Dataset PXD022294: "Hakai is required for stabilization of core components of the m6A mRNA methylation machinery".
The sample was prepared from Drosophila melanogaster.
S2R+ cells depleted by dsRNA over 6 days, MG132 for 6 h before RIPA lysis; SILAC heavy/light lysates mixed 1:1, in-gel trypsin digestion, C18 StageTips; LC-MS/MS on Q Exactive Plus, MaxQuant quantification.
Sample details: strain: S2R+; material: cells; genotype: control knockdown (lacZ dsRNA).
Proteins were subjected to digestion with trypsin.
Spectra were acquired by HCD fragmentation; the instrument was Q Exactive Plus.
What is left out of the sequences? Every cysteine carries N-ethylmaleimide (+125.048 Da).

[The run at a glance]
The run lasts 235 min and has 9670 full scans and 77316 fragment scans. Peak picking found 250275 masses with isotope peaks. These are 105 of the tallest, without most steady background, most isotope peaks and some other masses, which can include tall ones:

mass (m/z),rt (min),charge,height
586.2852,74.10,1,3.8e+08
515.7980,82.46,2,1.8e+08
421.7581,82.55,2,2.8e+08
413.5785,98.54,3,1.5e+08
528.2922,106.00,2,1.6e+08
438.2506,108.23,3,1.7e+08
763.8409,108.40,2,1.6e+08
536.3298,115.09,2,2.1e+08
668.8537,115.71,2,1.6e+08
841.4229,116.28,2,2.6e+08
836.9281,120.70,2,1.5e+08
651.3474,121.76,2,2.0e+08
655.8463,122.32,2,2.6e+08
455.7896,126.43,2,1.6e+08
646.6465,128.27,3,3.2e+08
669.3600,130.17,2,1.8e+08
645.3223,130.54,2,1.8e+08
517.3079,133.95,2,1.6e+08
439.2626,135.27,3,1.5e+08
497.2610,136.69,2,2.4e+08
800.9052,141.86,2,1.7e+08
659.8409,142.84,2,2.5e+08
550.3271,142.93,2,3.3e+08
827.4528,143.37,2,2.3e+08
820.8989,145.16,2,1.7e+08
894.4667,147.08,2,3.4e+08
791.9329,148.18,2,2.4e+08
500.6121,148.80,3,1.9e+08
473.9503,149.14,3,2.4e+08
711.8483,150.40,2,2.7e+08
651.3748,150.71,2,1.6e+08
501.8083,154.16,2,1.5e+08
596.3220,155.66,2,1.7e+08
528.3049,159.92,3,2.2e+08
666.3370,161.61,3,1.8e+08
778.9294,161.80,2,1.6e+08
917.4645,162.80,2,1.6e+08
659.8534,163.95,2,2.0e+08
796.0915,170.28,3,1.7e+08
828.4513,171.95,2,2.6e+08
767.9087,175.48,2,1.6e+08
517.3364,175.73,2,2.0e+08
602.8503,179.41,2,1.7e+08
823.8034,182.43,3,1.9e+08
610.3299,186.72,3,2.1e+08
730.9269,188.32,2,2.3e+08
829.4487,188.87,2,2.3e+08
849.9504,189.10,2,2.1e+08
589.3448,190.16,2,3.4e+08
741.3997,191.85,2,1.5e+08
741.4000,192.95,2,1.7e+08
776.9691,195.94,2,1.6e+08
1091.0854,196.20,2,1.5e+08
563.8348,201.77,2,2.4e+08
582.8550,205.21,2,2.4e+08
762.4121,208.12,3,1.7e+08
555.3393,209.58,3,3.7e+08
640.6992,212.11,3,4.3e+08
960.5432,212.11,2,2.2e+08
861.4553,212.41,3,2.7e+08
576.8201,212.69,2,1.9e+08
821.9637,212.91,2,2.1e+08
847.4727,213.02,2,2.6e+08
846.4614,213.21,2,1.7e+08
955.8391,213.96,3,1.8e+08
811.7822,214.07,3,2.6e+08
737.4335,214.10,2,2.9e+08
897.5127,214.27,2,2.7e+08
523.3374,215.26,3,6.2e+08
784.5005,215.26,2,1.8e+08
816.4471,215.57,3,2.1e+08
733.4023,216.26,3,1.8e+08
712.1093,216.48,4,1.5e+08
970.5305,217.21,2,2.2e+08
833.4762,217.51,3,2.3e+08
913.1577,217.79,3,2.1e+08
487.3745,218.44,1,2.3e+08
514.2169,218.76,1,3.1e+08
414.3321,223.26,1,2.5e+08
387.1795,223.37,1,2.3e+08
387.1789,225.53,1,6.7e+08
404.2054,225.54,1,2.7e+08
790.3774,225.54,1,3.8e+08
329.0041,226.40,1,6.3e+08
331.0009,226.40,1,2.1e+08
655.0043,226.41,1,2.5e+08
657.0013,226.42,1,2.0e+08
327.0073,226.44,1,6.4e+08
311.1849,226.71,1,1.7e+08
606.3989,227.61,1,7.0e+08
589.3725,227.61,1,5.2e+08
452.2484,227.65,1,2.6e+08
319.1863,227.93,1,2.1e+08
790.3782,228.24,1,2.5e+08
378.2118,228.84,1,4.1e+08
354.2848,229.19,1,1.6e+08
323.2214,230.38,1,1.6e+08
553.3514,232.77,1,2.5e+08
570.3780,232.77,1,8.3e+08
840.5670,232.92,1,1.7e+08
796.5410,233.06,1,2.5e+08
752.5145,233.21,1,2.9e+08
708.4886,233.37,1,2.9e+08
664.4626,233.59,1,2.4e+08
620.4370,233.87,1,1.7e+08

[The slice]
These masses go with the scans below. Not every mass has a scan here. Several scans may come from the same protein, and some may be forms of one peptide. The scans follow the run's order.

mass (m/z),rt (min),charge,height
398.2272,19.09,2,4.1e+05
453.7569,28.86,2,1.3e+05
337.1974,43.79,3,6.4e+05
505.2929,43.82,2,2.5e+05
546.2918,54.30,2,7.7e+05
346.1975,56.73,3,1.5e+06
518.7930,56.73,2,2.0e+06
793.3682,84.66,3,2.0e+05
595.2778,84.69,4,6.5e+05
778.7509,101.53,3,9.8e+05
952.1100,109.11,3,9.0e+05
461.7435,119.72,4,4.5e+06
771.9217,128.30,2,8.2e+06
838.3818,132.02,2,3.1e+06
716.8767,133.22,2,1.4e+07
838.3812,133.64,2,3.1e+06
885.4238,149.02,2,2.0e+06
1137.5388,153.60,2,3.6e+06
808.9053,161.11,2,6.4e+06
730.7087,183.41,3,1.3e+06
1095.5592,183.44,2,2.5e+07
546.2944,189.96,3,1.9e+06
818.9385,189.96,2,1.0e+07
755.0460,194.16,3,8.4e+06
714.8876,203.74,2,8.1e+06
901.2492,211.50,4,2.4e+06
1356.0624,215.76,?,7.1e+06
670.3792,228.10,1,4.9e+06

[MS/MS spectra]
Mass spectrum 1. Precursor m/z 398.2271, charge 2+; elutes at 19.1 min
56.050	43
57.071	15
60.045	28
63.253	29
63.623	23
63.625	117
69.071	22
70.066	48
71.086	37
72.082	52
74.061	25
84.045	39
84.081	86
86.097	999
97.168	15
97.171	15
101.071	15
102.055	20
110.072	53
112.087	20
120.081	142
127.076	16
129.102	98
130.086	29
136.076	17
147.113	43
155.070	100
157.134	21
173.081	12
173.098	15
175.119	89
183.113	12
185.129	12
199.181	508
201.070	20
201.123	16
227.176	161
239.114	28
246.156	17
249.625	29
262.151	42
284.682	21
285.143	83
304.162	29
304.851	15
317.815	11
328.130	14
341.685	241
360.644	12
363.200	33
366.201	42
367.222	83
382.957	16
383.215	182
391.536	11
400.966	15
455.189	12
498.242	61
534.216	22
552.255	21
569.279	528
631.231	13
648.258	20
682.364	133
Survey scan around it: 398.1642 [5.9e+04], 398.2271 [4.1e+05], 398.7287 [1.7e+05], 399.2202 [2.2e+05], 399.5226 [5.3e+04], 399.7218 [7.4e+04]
Possible peptides:
#1 ILADHAR	99%
Identified fragments: 86.097 (Imm-L/I), 569.279 (y5), 199.181 (a2), 341.685 (y6++), 383.215 (y3), 227.176 (b2), 682.364 (y6), 175.119 (y1), 285.143 (y5++), 498.242 (y4), 110.072 (Imm-H), 249.625 (y4++), 157.134 (int(LA-CO)), 552.255 (y5-NH3), 112.087 (Imm-R-NH3), 246.156 (y2), 185.129 (int(LA))

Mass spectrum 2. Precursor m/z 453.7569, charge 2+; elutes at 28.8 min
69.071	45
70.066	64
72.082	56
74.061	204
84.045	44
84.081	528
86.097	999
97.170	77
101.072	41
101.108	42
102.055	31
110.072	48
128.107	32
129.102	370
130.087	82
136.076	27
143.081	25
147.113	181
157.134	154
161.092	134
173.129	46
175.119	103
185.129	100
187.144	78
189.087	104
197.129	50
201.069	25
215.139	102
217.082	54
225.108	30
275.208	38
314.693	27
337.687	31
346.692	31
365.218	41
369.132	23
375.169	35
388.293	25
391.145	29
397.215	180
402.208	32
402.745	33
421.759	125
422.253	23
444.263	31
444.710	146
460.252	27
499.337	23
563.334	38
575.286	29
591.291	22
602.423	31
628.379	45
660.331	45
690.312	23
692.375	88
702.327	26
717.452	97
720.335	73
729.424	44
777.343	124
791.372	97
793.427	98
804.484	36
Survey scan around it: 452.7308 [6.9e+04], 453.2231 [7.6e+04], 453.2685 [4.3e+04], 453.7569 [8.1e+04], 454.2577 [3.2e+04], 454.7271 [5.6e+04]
Possible peptides:
#1 ITEM[Oxidation]LKR	50%
Identified fragments: 86.097 (Imm-L/I), 84.081 (Imm-K-NH3), 74.061 (Imm-T), 397.215 (y6++), 421.759 (parent-CH4SO++), 175.119 (y1), 215.139 (b2), 793.427 (y6), 692.375 (y5), 187.144 (a2), 197.129 (b2-H2O), 628.379 (y5-CH4SO), 729.424 (y6-CH4SO), 84.045 (Imm-E-H2O), 101.108 (Imm-K), 365.218 (y6-CH4SO++), 563.334 (y4), 337.687 (y5-H2O++), 346.692 (y5++), 102.055 (Imm-E), 314.693 (y5-CH4SO++), 499.337 (y4-CH4SO)
Further peaks fit a co-eluting peptide: TSDTLLKK, charge 2, m/z 453.27; its peaks: 147.113 (y1), 189.087 (b2), 275.208 (y2), 388.293 (y3), 602.423 (y5), 717.452 (y6), 804.484 (y7)

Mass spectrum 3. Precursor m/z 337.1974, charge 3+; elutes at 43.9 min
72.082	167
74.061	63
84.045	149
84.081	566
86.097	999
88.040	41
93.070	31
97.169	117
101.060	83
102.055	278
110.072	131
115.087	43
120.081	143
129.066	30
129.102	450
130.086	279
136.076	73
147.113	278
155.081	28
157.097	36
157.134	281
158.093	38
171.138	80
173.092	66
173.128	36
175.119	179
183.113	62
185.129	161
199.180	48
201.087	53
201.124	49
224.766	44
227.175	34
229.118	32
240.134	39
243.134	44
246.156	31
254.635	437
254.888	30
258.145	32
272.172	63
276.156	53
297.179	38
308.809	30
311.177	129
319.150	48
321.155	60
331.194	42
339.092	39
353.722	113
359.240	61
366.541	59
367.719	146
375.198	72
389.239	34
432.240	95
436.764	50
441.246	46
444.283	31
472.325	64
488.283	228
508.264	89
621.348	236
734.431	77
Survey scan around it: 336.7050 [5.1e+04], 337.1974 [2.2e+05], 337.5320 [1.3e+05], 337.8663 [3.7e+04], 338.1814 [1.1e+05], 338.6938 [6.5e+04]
Possible peptides:
#1 HRVDLLEK	99%
Identified fragments: 86.097 (Imm-L/I), 84.081 (Imm-K-NH3), 129.102 (y1-H2O), 254.635 (b4++), 130.086 (y1-NH3), 102.055 (Imm-E), 147.113 (y1), 621.348 (b5), 72.082 (Imm-V), 84.045 (Imm-E-H2O), 367.719 (b6++), 110.072 (Imm-H), 311.177 (b5++), 432.240 (b7++), 508.264 (b4), 734.431 (b6), 74.061 (y1++), 276.156 (y2), 436.764 (y7++), 201.124 (int(DL-CO)), 199.180 (int(LL-CO)), 243.134 (int(LE)), 331.194 (parent-H2O+++), 88.040 (Imm-D), 227.175 (int(LL)), 389.239 (y3), 229.118 (int(DL)), 258.145 (y2-H2O)

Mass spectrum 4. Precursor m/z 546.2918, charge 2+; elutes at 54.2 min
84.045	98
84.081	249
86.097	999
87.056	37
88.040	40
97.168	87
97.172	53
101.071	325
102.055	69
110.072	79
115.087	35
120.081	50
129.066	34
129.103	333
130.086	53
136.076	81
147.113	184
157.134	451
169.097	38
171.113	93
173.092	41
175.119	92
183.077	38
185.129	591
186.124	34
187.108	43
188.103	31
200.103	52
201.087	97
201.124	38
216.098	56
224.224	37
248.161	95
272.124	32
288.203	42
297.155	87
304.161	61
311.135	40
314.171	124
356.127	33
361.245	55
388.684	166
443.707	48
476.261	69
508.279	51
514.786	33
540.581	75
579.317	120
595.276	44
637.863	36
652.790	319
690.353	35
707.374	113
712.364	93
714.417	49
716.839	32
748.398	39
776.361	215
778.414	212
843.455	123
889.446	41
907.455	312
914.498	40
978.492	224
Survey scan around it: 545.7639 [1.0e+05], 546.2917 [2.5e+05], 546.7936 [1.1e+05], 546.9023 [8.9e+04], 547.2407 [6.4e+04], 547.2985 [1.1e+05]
Possible peptides:
#1 IAEAQAM[Oxidation]LTK	99%
Identified fragments: 86.097 (Imm-L/I), 185.129 (b2), 157.134 (a2), 129.103 (y1-H2O), 101.071 (Imm-Q), 907.455 (y8), 84.081 (Imm-K-NH3), 978.492 (y9), 778.414 (y7), 147.113 (y1), 314.171 (b3), 843.455 (y8-CH4SO), 579.317 (y5), 707.374 (y6), 84.045 (Imm-E-H2O), 201.087 (int(AE)), 248.161 (y2), 102.055 (Imm-E), 361.245 (y3), 130.086 (y1-NH3), 200.103 (int(AQ)), 508.279 (y4), 714.417 (y7-CH4SO), 173.092 (int(AE-CO)), 889.446 (y8-H2O), 914.498 (y9-CH4SO), 183.077 (int(AE-H2O)), 690.353 (y6-NH3), 272.124 (int(AEA))

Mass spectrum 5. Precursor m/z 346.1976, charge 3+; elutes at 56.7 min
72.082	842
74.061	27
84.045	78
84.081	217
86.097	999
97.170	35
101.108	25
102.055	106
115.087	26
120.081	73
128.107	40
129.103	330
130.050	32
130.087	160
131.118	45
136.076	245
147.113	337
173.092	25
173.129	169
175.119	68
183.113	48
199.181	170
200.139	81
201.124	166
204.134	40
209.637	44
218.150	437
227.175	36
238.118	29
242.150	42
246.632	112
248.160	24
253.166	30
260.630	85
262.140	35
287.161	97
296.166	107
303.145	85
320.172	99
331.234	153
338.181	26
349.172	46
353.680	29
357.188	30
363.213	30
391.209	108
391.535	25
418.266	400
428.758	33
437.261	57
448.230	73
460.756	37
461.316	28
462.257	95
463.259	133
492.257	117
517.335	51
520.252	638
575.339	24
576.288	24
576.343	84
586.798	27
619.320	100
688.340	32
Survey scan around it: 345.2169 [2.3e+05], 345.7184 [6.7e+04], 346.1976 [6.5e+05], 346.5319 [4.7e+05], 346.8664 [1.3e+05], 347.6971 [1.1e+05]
Possible peptides:
#1 YRAEVSLAK	99%
Identified fragments: 86.097 (Imm-L/I), 72.082 (Imm-V), 520.252 (b4), 218.150 (y2), 418.266 (y4), 147.113 (y1), 129.103 (y1-H2O), 136.076 (Imm-Y), 84.081 (Imm-K-NH3), 201.124 (y2-NH3), 130.087 (y1-NH3), 331.234 (y3), 492.257 (a4), 391.209 (b3), 102.055 (Imm-E), 619.320 (b5), 320.172 (b2), 303.145 (b2-NH3), 260.630 (b4++), 200.139 (y2-H2O), 84.045 (Imm-E-H2O), 437.261 (y8++), 517.335 (y5), 209.637 (y4++), 688.340 (b6-H2O), 363.213 (a3), 357.188 (int(RAE)), 353.680 (b6++), 74.061 (y1++), 101.108 (Imm-K)

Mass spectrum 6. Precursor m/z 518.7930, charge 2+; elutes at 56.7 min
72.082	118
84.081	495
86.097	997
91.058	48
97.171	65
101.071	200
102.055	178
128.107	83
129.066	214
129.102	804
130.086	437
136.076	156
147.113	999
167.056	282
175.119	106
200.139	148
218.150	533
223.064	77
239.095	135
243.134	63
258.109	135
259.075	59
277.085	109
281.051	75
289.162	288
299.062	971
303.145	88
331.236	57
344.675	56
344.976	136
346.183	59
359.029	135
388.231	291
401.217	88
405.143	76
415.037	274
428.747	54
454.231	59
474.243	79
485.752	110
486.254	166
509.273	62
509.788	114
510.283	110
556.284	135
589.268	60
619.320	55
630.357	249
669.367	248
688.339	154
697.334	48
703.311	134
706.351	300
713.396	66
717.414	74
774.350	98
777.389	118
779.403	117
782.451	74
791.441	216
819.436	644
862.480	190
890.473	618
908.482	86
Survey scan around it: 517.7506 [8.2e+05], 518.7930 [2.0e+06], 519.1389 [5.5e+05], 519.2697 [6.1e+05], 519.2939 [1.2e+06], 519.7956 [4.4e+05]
The same neutral mass as scan 5, in a different charge state and at about the same time. The peaks in common include that scan's b5, y1, y2 and y3.
Possible peptides:
#1 YRAEVSLAK	95%
Identified fragments: 147.113 (y1), 86.097 (Imm-L/I), 129.102 (y1-H2O), 819.436 (b7), 890.473 (b8), 218.150 (y2), 84.081 (Imm-K-NH3), 130.086 (y1-NH3), 706.351 (b6), 791.441 (a7), 862.480 (a8), 102.055 (Imm-E), 136.076 (Imm-Y), 688.339 (b6-H2O), 200.139 (y2-H2O), 72.082 (Imm-V), 509.788 (parent-H2O++), 510.283 (parent-NH3++), 303.145 (b2-NH3), 401.217 (b7-H2O++), 717.414 (y7), 331.236 (y3), 344.675 (b6-H2O++), 619.320 (b5), 428.747 (y8-NH3++)
Further peaks fit a co-eluting peptide: NGRVEIIANDQGNR, charge 3, m/z 519.27; its peaks: 175.119 (y1), 289.162 (y2), 346.183 (y3), 474.243 (y4), 556.284 (b5), 589.268 (y5), 669.367 (b6), 703.311 (y6), 774.350 (y7), 782.451 (b7)

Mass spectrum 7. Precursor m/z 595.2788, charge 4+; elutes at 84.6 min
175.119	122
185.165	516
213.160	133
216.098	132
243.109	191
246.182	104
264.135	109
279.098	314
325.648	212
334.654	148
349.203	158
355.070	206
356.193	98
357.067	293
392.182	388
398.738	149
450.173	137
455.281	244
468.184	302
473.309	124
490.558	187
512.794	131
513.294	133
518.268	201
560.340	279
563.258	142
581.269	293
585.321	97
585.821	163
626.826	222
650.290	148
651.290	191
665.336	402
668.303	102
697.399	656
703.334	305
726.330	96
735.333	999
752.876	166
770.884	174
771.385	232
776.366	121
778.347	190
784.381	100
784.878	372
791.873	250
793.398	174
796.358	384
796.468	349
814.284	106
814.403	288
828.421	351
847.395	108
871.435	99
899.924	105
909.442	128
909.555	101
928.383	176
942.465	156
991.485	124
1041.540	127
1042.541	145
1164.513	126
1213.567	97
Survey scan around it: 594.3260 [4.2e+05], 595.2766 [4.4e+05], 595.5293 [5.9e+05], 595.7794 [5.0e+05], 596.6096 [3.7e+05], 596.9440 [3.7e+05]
Possible peptides:
#1 HADGSISQLPAHHVDTGM[Oxidation]GFER	90%
Identified fragments: 735.333 (y13++), 796.358 (b8), 703.334 (y13-CH4SO++), 468.184 (b5), 581.269 (b6), 791.873 (y14++), 325.648 (b7-H2O++), 651.290 (y11++), 778.347 (b8-H2O), 490.558 (y13+++), 928.383 (y8), 334.654 (b7++), 650.290 (b7-H2O), 563.258 (b6-H2O), 450.173 (b5-H2O), 909.442 (b9), 1164.513 (y10), 175.119 (y1), 847.395 (y15-NH3++), 668.303 (b7), 726.330 (y13-H2O++)

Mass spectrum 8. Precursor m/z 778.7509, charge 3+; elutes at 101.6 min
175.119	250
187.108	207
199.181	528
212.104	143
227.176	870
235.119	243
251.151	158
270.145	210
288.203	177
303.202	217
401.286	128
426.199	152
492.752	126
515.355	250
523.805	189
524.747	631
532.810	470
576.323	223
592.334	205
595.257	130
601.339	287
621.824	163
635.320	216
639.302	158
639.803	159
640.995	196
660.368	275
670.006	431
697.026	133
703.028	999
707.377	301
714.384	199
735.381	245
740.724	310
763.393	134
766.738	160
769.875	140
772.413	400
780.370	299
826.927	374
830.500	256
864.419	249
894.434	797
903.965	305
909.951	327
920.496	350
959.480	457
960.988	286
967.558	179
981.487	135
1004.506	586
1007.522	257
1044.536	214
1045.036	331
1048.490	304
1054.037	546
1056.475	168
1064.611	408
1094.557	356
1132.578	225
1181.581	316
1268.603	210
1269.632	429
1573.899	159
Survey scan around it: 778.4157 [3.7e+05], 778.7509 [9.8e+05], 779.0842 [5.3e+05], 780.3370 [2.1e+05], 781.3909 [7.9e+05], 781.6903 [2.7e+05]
Possible peptides:
#1 ILVSNHQQPDHPHSLDVIGVK picked at isotope +1	99%
Identified fragments: 703.028 (y19+++), 227.176 (b2), 1004.506 (y18++), 1054.037 (y19++), 199.181 (a2), 532.810 (y10++), 959.480 (b17++), 670.006 (y18+++), 1269.632 (b11), 1064.611 (y10), 772.413 (parent-H2O+++), 826.927 (y15-NH3++), 920.496 (b8), 1045.036 (y19-H2O++), 909.951 (b16++), 740.724 (y20+++), 903.965 (y16++), 707.377 (y13++), 601.339 (y11++), 960.988 (y17++), 1007.522 (b18-NH3++), 830.500 (y8), 515.355 (y5), 235.119 (int(HP)), 1132.578 (b10), 303.202 (y3), 635.320 (b11++), 1044.536 (b19++), 187.108 (int(VS)), 592.334 (y11-H2O++), 523.805 (y10-H2O++), 967.558 (y9)

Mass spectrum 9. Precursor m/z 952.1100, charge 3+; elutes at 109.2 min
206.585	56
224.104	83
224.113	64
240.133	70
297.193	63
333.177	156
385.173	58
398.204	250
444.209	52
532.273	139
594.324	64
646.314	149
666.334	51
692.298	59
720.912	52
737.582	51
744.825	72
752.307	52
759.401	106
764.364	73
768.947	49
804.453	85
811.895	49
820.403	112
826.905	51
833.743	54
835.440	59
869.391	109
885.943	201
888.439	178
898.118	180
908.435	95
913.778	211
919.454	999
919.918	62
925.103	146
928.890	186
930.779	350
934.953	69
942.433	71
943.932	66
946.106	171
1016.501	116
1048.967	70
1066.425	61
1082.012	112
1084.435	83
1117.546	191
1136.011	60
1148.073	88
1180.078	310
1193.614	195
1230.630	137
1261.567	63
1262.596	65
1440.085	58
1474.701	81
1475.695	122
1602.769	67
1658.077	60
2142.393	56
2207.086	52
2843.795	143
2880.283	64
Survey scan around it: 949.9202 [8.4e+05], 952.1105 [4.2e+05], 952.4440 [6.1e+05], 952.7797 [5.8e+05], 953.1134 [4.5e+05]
Possible peptides: not identified

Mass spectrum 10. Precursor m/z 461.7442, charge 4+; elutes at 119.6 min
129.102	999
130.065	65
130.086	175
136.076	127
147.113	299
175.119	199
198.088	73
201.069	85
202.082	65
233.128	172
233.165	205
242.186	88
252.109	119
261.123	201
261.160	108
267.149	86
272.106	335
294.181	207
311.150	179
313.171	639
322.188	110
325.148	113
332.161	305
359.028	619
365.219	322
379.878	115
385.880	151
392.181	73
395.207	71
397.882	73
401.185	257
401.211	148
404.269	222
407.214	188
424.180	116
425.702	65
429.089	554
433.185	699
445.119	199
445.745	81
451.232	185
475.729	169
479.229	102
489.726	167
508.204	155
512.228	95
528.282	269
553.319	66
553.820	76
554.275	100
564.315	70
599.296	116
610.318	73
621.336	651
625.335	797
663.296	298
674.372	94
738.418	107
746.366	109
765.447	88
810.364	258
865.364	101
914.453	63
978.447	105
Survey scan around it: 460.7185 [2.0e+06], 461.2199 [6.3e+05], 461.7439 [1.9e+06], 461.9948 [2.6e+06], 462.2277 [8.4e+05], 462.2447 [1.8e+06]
Possible peptides:
#1 HNM[Oxidation]LHTDIKLPYAFK	99%
Identified fragments: 129.102 (y1-H2O), 625.335 (y5), 433.185 (b7++), 313.171 (y5++), 365.219 (y3), 332.161 (int(PYA)), 147.113 (y1), 528.282 (y4), 294.181 (y2), 407.214 (b10+++), 130.086 (y1-NH3), 489.726 (b8++), 136.076 (Imm-Y), 252.109 (b2), 424.180 (b7-H2O++), 325.148 (b5++), 738.418 (y6), 978.447 (b8), 479.229 (int(PYAF)), 865.364 (b7), 512.228 (b4), 445.745 (parent-CH4SO++++), 610.318 (b10++), 914.453 (b8-CH4SO)

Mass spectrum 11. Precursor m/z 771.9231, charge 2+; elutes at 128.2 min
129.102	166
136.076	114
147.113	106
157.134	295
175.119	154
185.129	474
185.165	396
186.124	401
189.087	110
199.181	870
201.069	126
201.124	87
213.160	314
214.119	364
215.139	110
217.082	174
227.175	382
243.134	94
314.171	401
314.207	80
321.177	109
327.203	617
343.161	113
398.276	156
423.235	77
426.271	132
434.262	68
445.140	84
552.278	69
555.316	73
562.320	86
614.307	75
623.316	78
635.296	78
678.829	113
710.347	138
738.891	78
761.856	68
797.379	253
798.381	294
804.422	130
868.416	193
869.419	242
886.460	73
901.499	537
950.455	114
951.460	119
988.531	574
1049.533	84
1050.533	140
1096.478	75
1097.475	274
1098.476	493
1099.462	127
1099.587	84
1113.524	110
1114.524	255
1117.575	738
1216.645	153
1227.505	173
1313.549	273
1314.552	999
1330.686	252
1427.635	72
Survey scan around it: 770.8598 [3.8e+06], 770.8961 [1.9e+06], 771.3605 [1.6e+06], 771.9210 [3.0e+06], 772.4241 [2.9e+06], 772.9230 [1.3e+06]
Possible peptides:
#1 LVNVESPELQLSSK	99%
Identified fragments: 1117.575 (y10), 327.203 (b3), 988.531 (y9), 901.499 (y8), 185.165 (a2), 213.160 (b2), 1330.686 (y12), 129.102 (y1-H2O), 398.276 (a4), 1216.645 (y11), 426.271 (b4), 343.161 (int(NVE)), 321.177 (y3), 147.113 (y1), 562.320 (y5), 555.316 (b5), 434.262 (y4)

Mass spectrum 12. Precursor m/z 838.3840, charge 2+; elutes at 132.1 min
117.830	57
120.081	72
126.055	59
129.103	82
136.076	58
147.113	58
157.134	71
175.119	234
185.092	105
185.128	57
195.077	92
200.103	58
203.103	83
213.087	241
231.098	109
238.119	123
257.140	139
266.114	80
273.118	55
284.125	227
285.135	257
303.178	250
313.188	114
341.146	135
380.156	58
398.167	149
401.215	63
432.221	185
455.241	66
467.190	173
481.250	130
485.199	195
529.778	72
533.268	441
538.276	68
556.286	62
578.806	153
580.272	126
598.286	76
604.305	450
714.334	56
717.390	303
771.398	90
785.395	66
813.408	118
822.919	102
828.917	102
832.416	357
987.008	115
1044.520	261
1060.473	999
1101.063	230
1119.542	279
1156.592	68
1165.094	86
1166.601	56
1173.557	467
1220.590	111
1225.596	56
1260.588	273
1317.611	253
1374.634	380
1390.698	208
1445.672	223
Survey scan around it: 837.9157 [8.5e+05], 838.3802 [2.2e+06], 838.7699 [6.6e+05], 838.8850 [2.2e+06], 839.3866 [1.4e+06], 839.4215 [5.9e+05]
Possible peptides:
#1 ETAGGSLCDLATEQR	99%
Identified fragments: 1060.473 (y8), 1173.557 (y9), 604.305 (y5), 533.268 (y4), 1374.634 (y12), 832.416 (y7), 717.390 (y6), 1260.588 (y10), 1317.611 (y11), 303.178 (y2), 213.087 (b2-H2O), 175.119 (y1), 284.125 (b3-H2O), 1445.672 (y13), 485.199 (b6-H2O), 432.221 (y3), 398.167 (b5-H2O), 341.146 (b4-H2O), 231.098 (b2), 203.103 (a2), 598.286 (b7-H2O), 157.134 (int(LA-CO)), 185.128 (int(LA)), 714.334 (y13-H2O++), 273.118 (int(AGGS))

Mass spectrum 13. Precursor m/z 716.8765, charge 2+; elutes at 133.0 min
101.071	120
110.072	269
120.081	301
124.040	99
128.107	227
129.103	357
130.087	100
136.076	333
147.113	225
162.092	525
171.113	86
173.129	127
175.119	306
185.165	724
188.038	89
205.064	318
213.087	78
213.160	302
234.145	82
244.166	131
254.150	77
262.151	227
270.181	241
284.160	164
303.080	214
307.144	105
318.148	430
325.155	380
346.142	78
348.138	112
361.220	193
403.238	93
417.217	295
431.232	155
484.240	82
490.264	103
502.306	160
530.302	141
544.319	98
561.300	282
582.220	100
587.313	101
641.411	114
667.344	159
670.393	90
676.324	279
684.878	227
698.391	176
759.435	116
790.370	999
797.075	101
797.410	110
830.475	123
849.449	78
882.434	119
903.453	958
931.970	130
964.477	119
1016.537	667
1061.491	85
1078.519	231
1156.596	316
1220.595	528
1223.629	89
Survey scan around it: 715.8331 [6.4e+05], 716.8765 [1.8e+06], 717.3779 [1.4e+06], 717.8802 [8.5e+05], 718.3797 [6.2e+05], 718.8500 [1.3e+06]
Possible peptides:
#1 VLGM[Oxidation]LLNDAEVSR	99%
Identified fragments: 790.370 (y7), 903.453 (y8), 185.165 (a2), 1016.537 (y9), 1220.595 (y11), 318.148 (int(LGM[Oxidation])), 205.064 (int(GM[Oxidation])), 1156.596 (y11-CH4SO), 175.119 (y1), 213.160 (b2), 417.217 (b4), 561.300 (y5), 676.324 (y6), 270.181 (b3), 262.151 (y2), 684.878 (parent-CH4SO++), 361.220 (y3), 502.306 (a5), 667.344 (y12++), 431.232 (int(LGM[Oxidation]L)), 530.302 (b5), 490.264 (y4), 171.113 (int(LG))

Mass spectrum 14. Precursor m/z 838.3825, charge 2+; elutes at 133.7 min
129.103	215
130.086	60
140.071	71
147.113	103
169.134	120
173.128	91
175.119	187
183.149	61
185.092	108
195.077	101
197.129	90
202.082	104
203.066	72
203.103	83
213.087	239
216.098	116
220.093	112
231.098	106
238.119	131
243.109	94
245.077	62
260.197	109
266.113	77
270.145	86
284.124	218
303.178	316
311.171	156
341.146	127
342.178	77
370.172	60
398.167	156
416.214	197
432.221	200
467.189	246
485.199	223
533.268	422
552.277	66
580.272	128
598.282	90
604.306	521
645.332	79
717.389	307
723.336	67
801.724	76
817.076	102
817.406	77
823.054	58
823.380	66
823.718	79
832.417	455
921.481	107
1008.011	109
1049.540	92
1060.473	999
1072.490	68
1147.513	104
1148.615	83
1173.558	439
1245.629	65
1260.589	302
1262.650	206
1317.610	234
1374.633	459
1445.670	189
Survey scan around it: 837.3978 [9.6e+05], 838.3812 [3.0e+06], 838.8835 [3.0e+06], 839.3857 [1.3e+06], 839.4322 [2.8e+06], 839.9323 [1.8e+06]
The same precursor as scan 12, but 2 min later. The peaks in common include scan 12's y6, y7, y8, y9, y10, y11, y12 and y13.
Possible peptides:
#1 ETAGGSLCDLATEQR	99%
Identified fragments: 1060.473 (y8), 604.306 (y5), 1374.633 (y12), 832.417 (y7), 1173.558 (y9), 533.268 (y4), 303.178 (y2), 717.389 (y6), 1260.589 (y10), 213.087 (b2-H2O), 1317.610 (y11), 485.199 (b6-H2O), 284.124 (b3-H2O), 432.221 (y3), 1445.670 (y13), 175.119 (y1), 398.167 (b5-H2O), 341.146 (b4-H2O), 231.098 (b2), 202.082 (int(GGS)), 598.282 (b7-H2O), 203.103 (a2), 723.336 (y13++)

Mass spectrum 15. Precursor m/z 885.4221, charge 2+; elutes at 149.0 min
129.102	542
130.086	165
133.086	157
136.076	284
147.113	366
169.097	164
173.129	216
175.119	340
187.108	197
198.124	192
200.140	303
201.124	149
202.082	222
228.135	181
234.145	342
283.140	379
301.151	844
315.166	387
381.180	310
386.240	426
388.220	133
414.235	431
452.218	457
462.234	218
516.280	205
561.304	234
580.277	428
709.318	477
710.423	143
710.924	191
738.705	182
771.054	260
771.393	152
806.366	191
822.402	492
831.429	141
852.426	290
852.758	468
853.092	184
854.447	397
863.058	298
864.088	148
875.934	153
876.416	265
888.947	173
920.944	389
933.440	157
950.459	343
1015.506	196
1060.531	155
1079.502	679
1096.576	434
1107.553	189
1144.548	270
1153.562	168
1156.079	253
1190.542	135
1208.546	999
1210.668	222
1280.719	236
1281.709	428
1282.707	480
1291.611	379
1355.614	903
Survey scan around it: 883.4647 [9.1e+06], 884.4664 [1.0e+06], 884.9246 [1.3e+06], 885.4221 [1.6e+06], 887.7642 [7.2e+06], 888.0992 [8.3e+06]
Possible peptides:
#1 VSNLFEEQLEQAM[Oxidation]SK picked at isotope +1	99%
Identified fragments: 1208.546 (y10), 1355.614 (y11), 301.151 (b3), 1079.502 (y9), 129.102 (y1-H2O), 822.402 (y7), 709.318 (y6), 452.218 (y4), 414.235 (b4), 580.277 (y5), 386.240 (a4), 315.166 (int(SNL)), 283.140 (b3-H2O), 1291.611 (y11-CH4SO), 147.113 (y1), 950.459 (y8), 234.145 (y2), 381.180 (y3), 200.140 (int(NL-CO)), 1144.548 (y10-CH4SO), 876.416 (parent-NH3++), 561.304 (b5), 202.082 (int(SN)), 462.234 (int(SNLF)), 516.280 (y5-CH4SO), 187.108 (b2), 1015.506 (y9-CH4SO), 228.135 (int(NL)), 130.086 (y1-NH3), 169.097 (b2-H2O), 933.440 (y8-NH3), 1060.531 (b9), 1190.542 (y10-H2O), 388.220 (y4-CH4SO)

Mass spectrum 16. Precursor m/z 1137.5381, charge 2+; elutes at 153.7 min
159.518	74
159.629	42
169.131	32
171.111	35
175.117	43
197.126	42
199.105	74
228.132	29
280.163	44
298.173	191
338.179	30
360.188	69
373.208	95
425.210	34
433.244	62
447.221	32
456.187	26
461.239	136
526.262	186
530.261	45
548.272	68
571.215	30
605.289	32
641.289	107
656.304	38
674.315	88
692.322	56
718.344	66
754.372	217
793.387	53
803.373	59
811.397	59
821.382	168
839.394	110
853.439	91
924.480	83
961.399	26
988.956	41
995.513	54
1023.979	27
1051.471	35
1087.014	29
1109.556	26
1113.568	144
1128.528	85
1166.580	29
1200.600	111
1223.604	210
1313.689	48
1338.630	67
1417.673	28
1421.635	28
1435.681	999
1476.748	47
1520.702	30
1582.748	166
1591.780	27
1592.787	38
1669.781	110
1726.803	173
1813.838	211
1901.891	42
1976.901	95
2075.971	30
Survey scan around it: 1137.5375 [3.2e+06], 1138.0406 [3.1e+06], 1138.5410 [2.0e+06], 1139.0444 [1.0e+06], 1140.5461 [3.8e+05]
Possible peptides:
#1 TPVYSGSFPDGGNAAVLDTSYR	99%
Identified fragments: 1435.681 (y14), 754.372 (y6), 1813.838 (y18), 1223.604 (y12), 298.173 (b3), 526.262 (y4), 1726.803 (y17), 821.382 (b8-H2O), 1582.748 (y15), 461.239 (b4), 1669.781 (y16), 839.394 (b8), 641.289 (y5), 1976.901 (y19), 853.439 (y7), 674.315 (b7-H2O), 1128.528 (parent-H2O++), 924.480 (y8), 199.105 (b2), 548.272 (b5), 1338.630 (y13), 718.344 (y14++), 433.244 (a4), 811.397 (a8), 692.322 (b7), 995.513 (y9), 530.261 (b5-H2O), 280.163 (b3-H2O), 175.117 (y1), 988.956 (y19++), 1051.471 (b10), 171.111 (a2), 425.210 (y3), 447.221 (int(PVYS)), 605.289 (b6), 338.179 (y2), 1520.702 (b16), 2075.971 (y20), 1087.014 (y21++), 1166.580 (y11), 1421.635 (b15), 1417.673 (y14-H2O), 1109.556 (y10)

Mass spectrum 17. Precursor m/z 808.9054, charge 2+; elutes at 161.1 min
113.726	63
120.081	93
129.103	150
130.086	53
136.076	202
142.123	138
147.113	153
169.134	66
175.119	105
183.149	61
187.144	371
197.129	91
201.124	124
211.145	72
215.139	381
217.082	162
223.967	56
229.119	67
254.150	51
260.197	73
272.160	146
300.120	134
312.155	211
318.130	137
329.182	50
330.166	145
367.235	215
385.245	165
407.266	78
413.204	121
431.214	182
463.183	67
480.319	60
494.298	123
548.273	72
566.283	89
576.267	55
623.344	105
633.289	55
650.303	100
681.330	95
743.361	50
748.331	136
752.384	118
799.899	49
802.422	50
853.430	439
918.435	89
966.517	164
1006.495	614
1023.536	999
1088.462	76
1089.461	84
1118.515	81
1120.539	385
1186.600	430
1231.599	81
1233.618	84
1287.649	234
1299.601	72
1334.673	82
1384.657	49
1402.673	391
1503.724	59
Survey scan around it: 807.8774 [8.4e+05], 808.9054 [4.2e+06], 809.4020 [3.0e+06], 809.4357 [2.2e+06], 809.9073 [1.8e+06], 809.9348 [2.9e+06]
Possible peptides:
#1 LTDTYGLTEESFLK	99%
Identified fragments: 1023.536 (y9), 853.430 (y7), 1186.600 (y10), 1402.673 (y12), 215.139 (b2), 187.144 (a2), 1287.649 (y11), 312.155 (b3-H2O), 136.076 (Imm-Y), 431.214 (b4), 966.517 (y8), 217.082 (int(TD)), 147.113 (y1), 129.103 (y1-H2O), 272.160 (int(GLT)), 330.166 (b3), 318.130 (int(TDT)), 300.120 (int(TDT-H2O)), 494.298 (y4), 413.204 (b4-H2O), 752.384 (y6), 623.344 (y5), 120.081 (Imm-F), 197.129 (b2-H2O), 407.266 (y3), 260.197 (y2), 1503.724 (y13), 633.289 (b6-H2O), 576.267 (b5-H2O), 130.086 (y1-NH3), 254.150 (int(GLT-H2O)), 743.361 (y13-H2O++), 799.899 (parent-H2O++), 1384.657 (y12-H2O)
Further peaks fit a co-eluting peptide: IGITINPEVSFSGQR, charge 2, m/z 809.43; its peaks: 175.119 (y1), 385.245 (b4), 681.330 (y6), 1006.495 (y9), 1120.539 (y10), 1233.618 (y11), 1334.673 (y12)

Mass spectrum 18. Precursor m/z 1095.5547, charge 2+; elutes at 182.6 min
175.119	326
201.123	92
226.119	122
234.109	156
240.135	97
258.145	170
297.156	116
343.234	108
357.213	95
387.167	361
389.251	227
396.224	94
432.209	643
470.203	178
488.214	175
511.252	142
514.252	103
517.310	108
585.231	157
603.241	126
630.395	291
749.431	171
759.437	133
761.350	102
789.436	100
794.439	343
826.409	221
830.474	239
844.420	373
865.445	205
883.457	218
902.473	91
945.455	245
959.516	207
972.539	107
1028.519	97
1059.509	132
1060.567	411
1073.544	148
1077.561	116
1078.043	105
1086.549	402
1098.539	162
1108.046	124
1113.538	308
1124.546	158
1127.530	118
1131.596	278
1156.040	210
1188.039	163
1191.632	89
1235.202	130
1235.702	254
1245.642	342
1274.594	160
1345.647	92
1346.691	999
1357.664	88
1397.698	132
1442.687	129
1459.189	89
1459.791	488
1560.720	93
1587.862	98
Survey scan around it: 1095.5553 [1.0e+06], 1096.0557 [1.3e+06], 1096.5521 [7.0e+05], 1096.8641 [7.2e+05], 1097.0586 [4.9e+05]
Possible peptides:
#1 [Gln->pyro-Glu]-QFQTDKLTNATEAELQTIR	99%
Identified fragments: 1346.691 (y12), 1060.567 (y9), 1086.549 (parent-H2O++), 844.420 (b7), 387.167 (b3), 794.439 (y14++), 1245.642 (y11), 175.119 (y1), 630.395 (y5), 1131.596 (y10), 830.474 (y7), 389.251 (y3), 826.409 (b7-H2O), 959.516 (y8), 470.203 (b4-H2O), 488.214 (b4), 585.231 (b5-H2O), 759.437 (y6), 1059.509 (b9), 603.241 (b5), 343.234 (int(KLT)), 517.310 (y4), 1587.862 (y14), 357.213 (int(DKL)), 1560.720 (b14), 902.473 (y16++)

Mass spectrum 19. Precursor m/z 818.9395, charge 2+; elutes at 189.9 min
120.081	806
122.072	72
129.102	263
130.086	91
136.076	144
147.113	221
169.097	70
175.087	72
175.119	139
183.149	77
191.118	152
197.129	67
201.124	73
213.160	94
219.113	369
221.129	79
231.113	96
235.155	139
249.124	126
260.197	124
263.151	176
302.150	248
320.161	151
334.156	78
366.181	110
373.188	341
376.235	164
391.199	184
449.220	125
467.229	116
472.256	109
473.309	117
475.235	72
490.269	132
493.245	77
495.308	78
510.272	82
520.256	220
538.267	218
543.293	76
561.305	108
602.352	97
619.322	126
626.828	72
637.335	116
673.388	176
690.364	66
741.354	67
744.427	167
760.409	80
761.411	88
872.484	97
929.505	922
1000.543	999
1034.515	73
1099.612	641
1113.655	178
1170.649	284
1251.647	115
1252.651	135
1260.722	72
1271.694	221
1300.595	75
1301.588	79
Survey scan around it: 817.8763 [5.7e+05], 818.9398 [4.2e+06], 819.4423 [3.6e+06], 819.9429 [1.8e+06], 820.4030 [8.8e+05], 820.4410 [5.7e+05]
Possible peptides:
#1 FAFTAVAGQAAENVLK	99%
Identified fragments: 1000.543 (y10), 929.505 (y9), 120.081 (Imm-F), 1099.612 (y11), 219.113 (b2), 1170.649 (y12), 129.102 (y1-H2O), 302.150 (int(AFT-H2O)), 1271.694 (y13), 147.113 (y1), 520.256 (b5-H2O), 538.267 (b5), 391.199 (int(AFTA)), 673.388 (y6), 744.427 (y7), 191.118 (a2), 320.161 (int(AFT)), 249.124 (int(FT)), 619.322 (b6-H2O), 449.220 (b4-H2O), 260.197 (y2), 473.309 (y4), 637.335 (b6), 467.229 (b4), 366.181 (b3), 872.484 (y8), 602.352 (y5), 231.113 (int(FT-H2O)), 213.160 (int(VL)), 130.086 (y1-NH3), 510.272 (a5), 221.129 (int(FT-CO)), 690.364 (b7-H2O)

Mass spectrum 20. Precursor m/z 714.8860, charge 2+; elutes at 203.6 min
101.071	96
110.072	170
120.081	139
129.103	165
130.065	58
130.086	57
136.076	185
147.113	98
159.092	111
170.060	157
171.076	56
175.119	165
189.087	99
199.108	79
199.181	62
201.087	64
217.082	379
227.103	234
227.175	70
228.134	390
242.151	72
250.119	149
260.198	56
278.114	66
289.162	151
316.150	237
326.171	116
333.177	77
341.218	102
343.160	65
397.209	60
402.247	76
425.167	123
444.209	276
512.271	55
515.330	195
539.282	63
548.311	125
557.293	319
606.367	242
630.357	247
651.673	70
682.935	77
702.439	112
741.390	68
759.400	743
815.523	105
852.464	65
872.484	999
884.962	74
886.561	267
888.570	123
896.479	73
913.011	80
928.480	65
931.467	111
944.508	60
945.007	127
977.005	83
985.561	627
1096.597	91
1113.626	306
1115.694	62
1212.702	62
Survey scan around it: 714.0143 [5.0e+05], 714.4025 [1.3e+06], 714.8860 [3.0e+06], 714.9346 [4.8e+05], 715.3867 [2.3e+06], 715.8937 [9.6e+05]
Possible peptides:
#1 TDVQLIEDLINR	99%
Identified fragments: 872.484 (y7), 759.400 (y6), 985.561 (y8), 228.134 (int(VQ)), 217.082 (b2), 557.293 (b5), 1113.626 (y9), 444.209 (b4), 630.357 (y5), 316.150 (b3), 515.330 (y4), 175.119 (y1), 289.162 (y2), 548.311 (y9-H2O++), 341.218 (int(VQL)), 189.087 (a2), 101.071 (Imm-Q), 1096.597 (y9-NH3), 402.247 (y3), 242.151 (int(QL)), 227.175 (int(LI)), 741.390 (y6-H2O), 343.160 (int(DVQ)), 539.282 (b5-H2O), 1212.702 (y10), 199.181 (int(LI-CO))

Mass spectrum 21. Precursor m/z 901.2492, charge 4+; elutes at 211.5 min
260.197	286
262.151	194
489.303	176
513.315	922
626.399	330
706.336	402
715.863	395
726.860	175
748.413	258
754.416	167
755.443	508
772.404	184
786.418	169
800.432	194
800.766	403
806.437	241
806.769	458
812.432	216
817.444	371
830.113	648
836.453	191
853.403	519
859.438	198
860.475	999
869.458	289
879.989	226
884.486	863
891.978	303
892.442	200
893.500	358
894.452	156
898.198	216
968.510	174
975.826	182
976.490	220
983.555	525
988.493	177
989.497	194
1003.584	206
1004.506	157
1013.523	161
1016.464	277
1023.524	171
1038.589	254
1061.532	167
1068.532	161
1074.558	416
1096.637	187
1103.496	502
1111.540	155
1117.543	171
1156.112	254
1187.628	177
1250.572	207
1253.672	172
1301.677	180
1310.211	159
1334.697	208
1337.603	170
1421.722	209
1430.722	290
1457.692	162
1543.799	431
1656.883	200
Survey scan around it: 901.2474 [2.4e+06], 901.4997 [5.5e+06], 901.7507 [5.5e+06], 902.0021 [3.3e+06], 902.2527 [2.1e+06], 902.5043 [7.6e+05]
Possible peptides:
#1 TLLQEKPLDTHPFILHYITSSALVEEIPLQR	90%
Identified fragments: 513.315 (y4), 884.486 (y7), 983.555 (y8), 755.443 (y6), 817.444 (b14++), 626.399 (y5), 1038.589 (b9), 812.432 (b21+++), 1096.637 (y9), 1253.672 (b22++), 754.416 (b19+++), 1310.211 (b23++)

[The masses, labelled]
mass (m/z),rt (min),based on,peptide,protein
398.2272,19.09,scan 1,ILADHAR,AlaRS-m
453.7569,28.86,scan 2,ITEM[Oxidation]LKR (only a guess),"AlaRS-m, if the peptide is right"
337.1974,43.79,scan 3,HRVDLLEK,AlaRS-m
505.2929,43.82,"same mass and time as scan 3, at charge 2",HRVDLLEK,AlaRS-m
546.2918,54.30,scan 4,IAEAQAM[Oxidation]LTK,AlaRS-m
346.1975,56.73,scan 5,YRAEVSLAK,AlaRS-m
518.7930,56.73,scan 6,YRAEVSLAK,AlaRS-m
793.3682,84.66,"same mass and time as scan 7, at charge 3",HADGSISQLPAHHVDTGM[Oxidation]GFER,AlaRS-m
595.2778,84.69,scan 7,HADGSISQLPAHHVDTGM[Oxidation]GFER,AlaRS-m
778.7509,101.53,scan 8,ILVSNHQQPDHPHSLDVIGVK picked at isotope +1,AlaRS-m
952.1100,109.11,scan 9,unknown,-
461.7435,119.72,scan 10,HNM[Oxidation]LHTDIKLPYAFK,AlaRS-m
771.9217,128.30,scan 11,LVNVESPELQLSSK,AlaRS-m
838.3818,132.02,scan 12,ETAGGSLCDLATEQR,AlaRS-m
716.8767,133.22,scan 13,VLGM[Oxidation]LLNDAEVSR,AlaRS-m
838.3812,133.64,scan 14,ETAGGSLCDLATEQR,AlaRS-m
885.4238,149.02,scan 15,VSNLFEEQLEQAM[Oxidation]SK picked at isotope +1,AlaRS-m
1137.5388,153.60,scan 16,TPVYSGSFPDGGNAAVLDTSYR,AlaRS-m
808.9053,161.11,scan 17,LTDTYGLTEESFLK,AlaRS-m
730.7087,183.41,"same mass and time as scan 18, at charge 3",[Gln->pyro-Glu]-QFQTDKLTNATEAELQTIR,AlaRS-m
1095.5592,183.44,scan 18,[Gln->pyro-Glu]-QFQTDKLTNATEAELQTIR,AlaRS-m
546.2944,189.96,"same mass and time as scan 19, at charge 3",FAFTAVAGQAAENVLK,AlaRS-m
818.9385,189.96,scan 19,FAFTAVAGQAAENVLK,AlaRS-m
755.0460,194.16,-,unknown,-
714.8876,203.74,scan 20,TDVQLIEDLINR,AlaRS-m
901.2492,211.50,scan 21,TLLQEKPLDTHPFILHYITSSALVEEIPLQR,AlaRS-m
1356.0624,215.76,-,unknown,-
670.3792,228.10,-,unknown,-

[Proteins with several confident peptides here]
- Scans 1, 3, 4, 5, 6, 7, 8, 10, 11, 12, 13, 14, 15, 16, 17, 18, 19, 20 and 21: 17 peptides of Alanine--tRNA ligase, mitochondrial (AlaRS-m, Q9VRJ1). These scans cover residues 232-253, 283-311, 445-458, 472-480, 489-513, 544-556, 593-613, 700-711, 750-763, 793-808, 815-856, 888-918 and 989-1003 of its 1012 residues. Scan 2 may belong here too.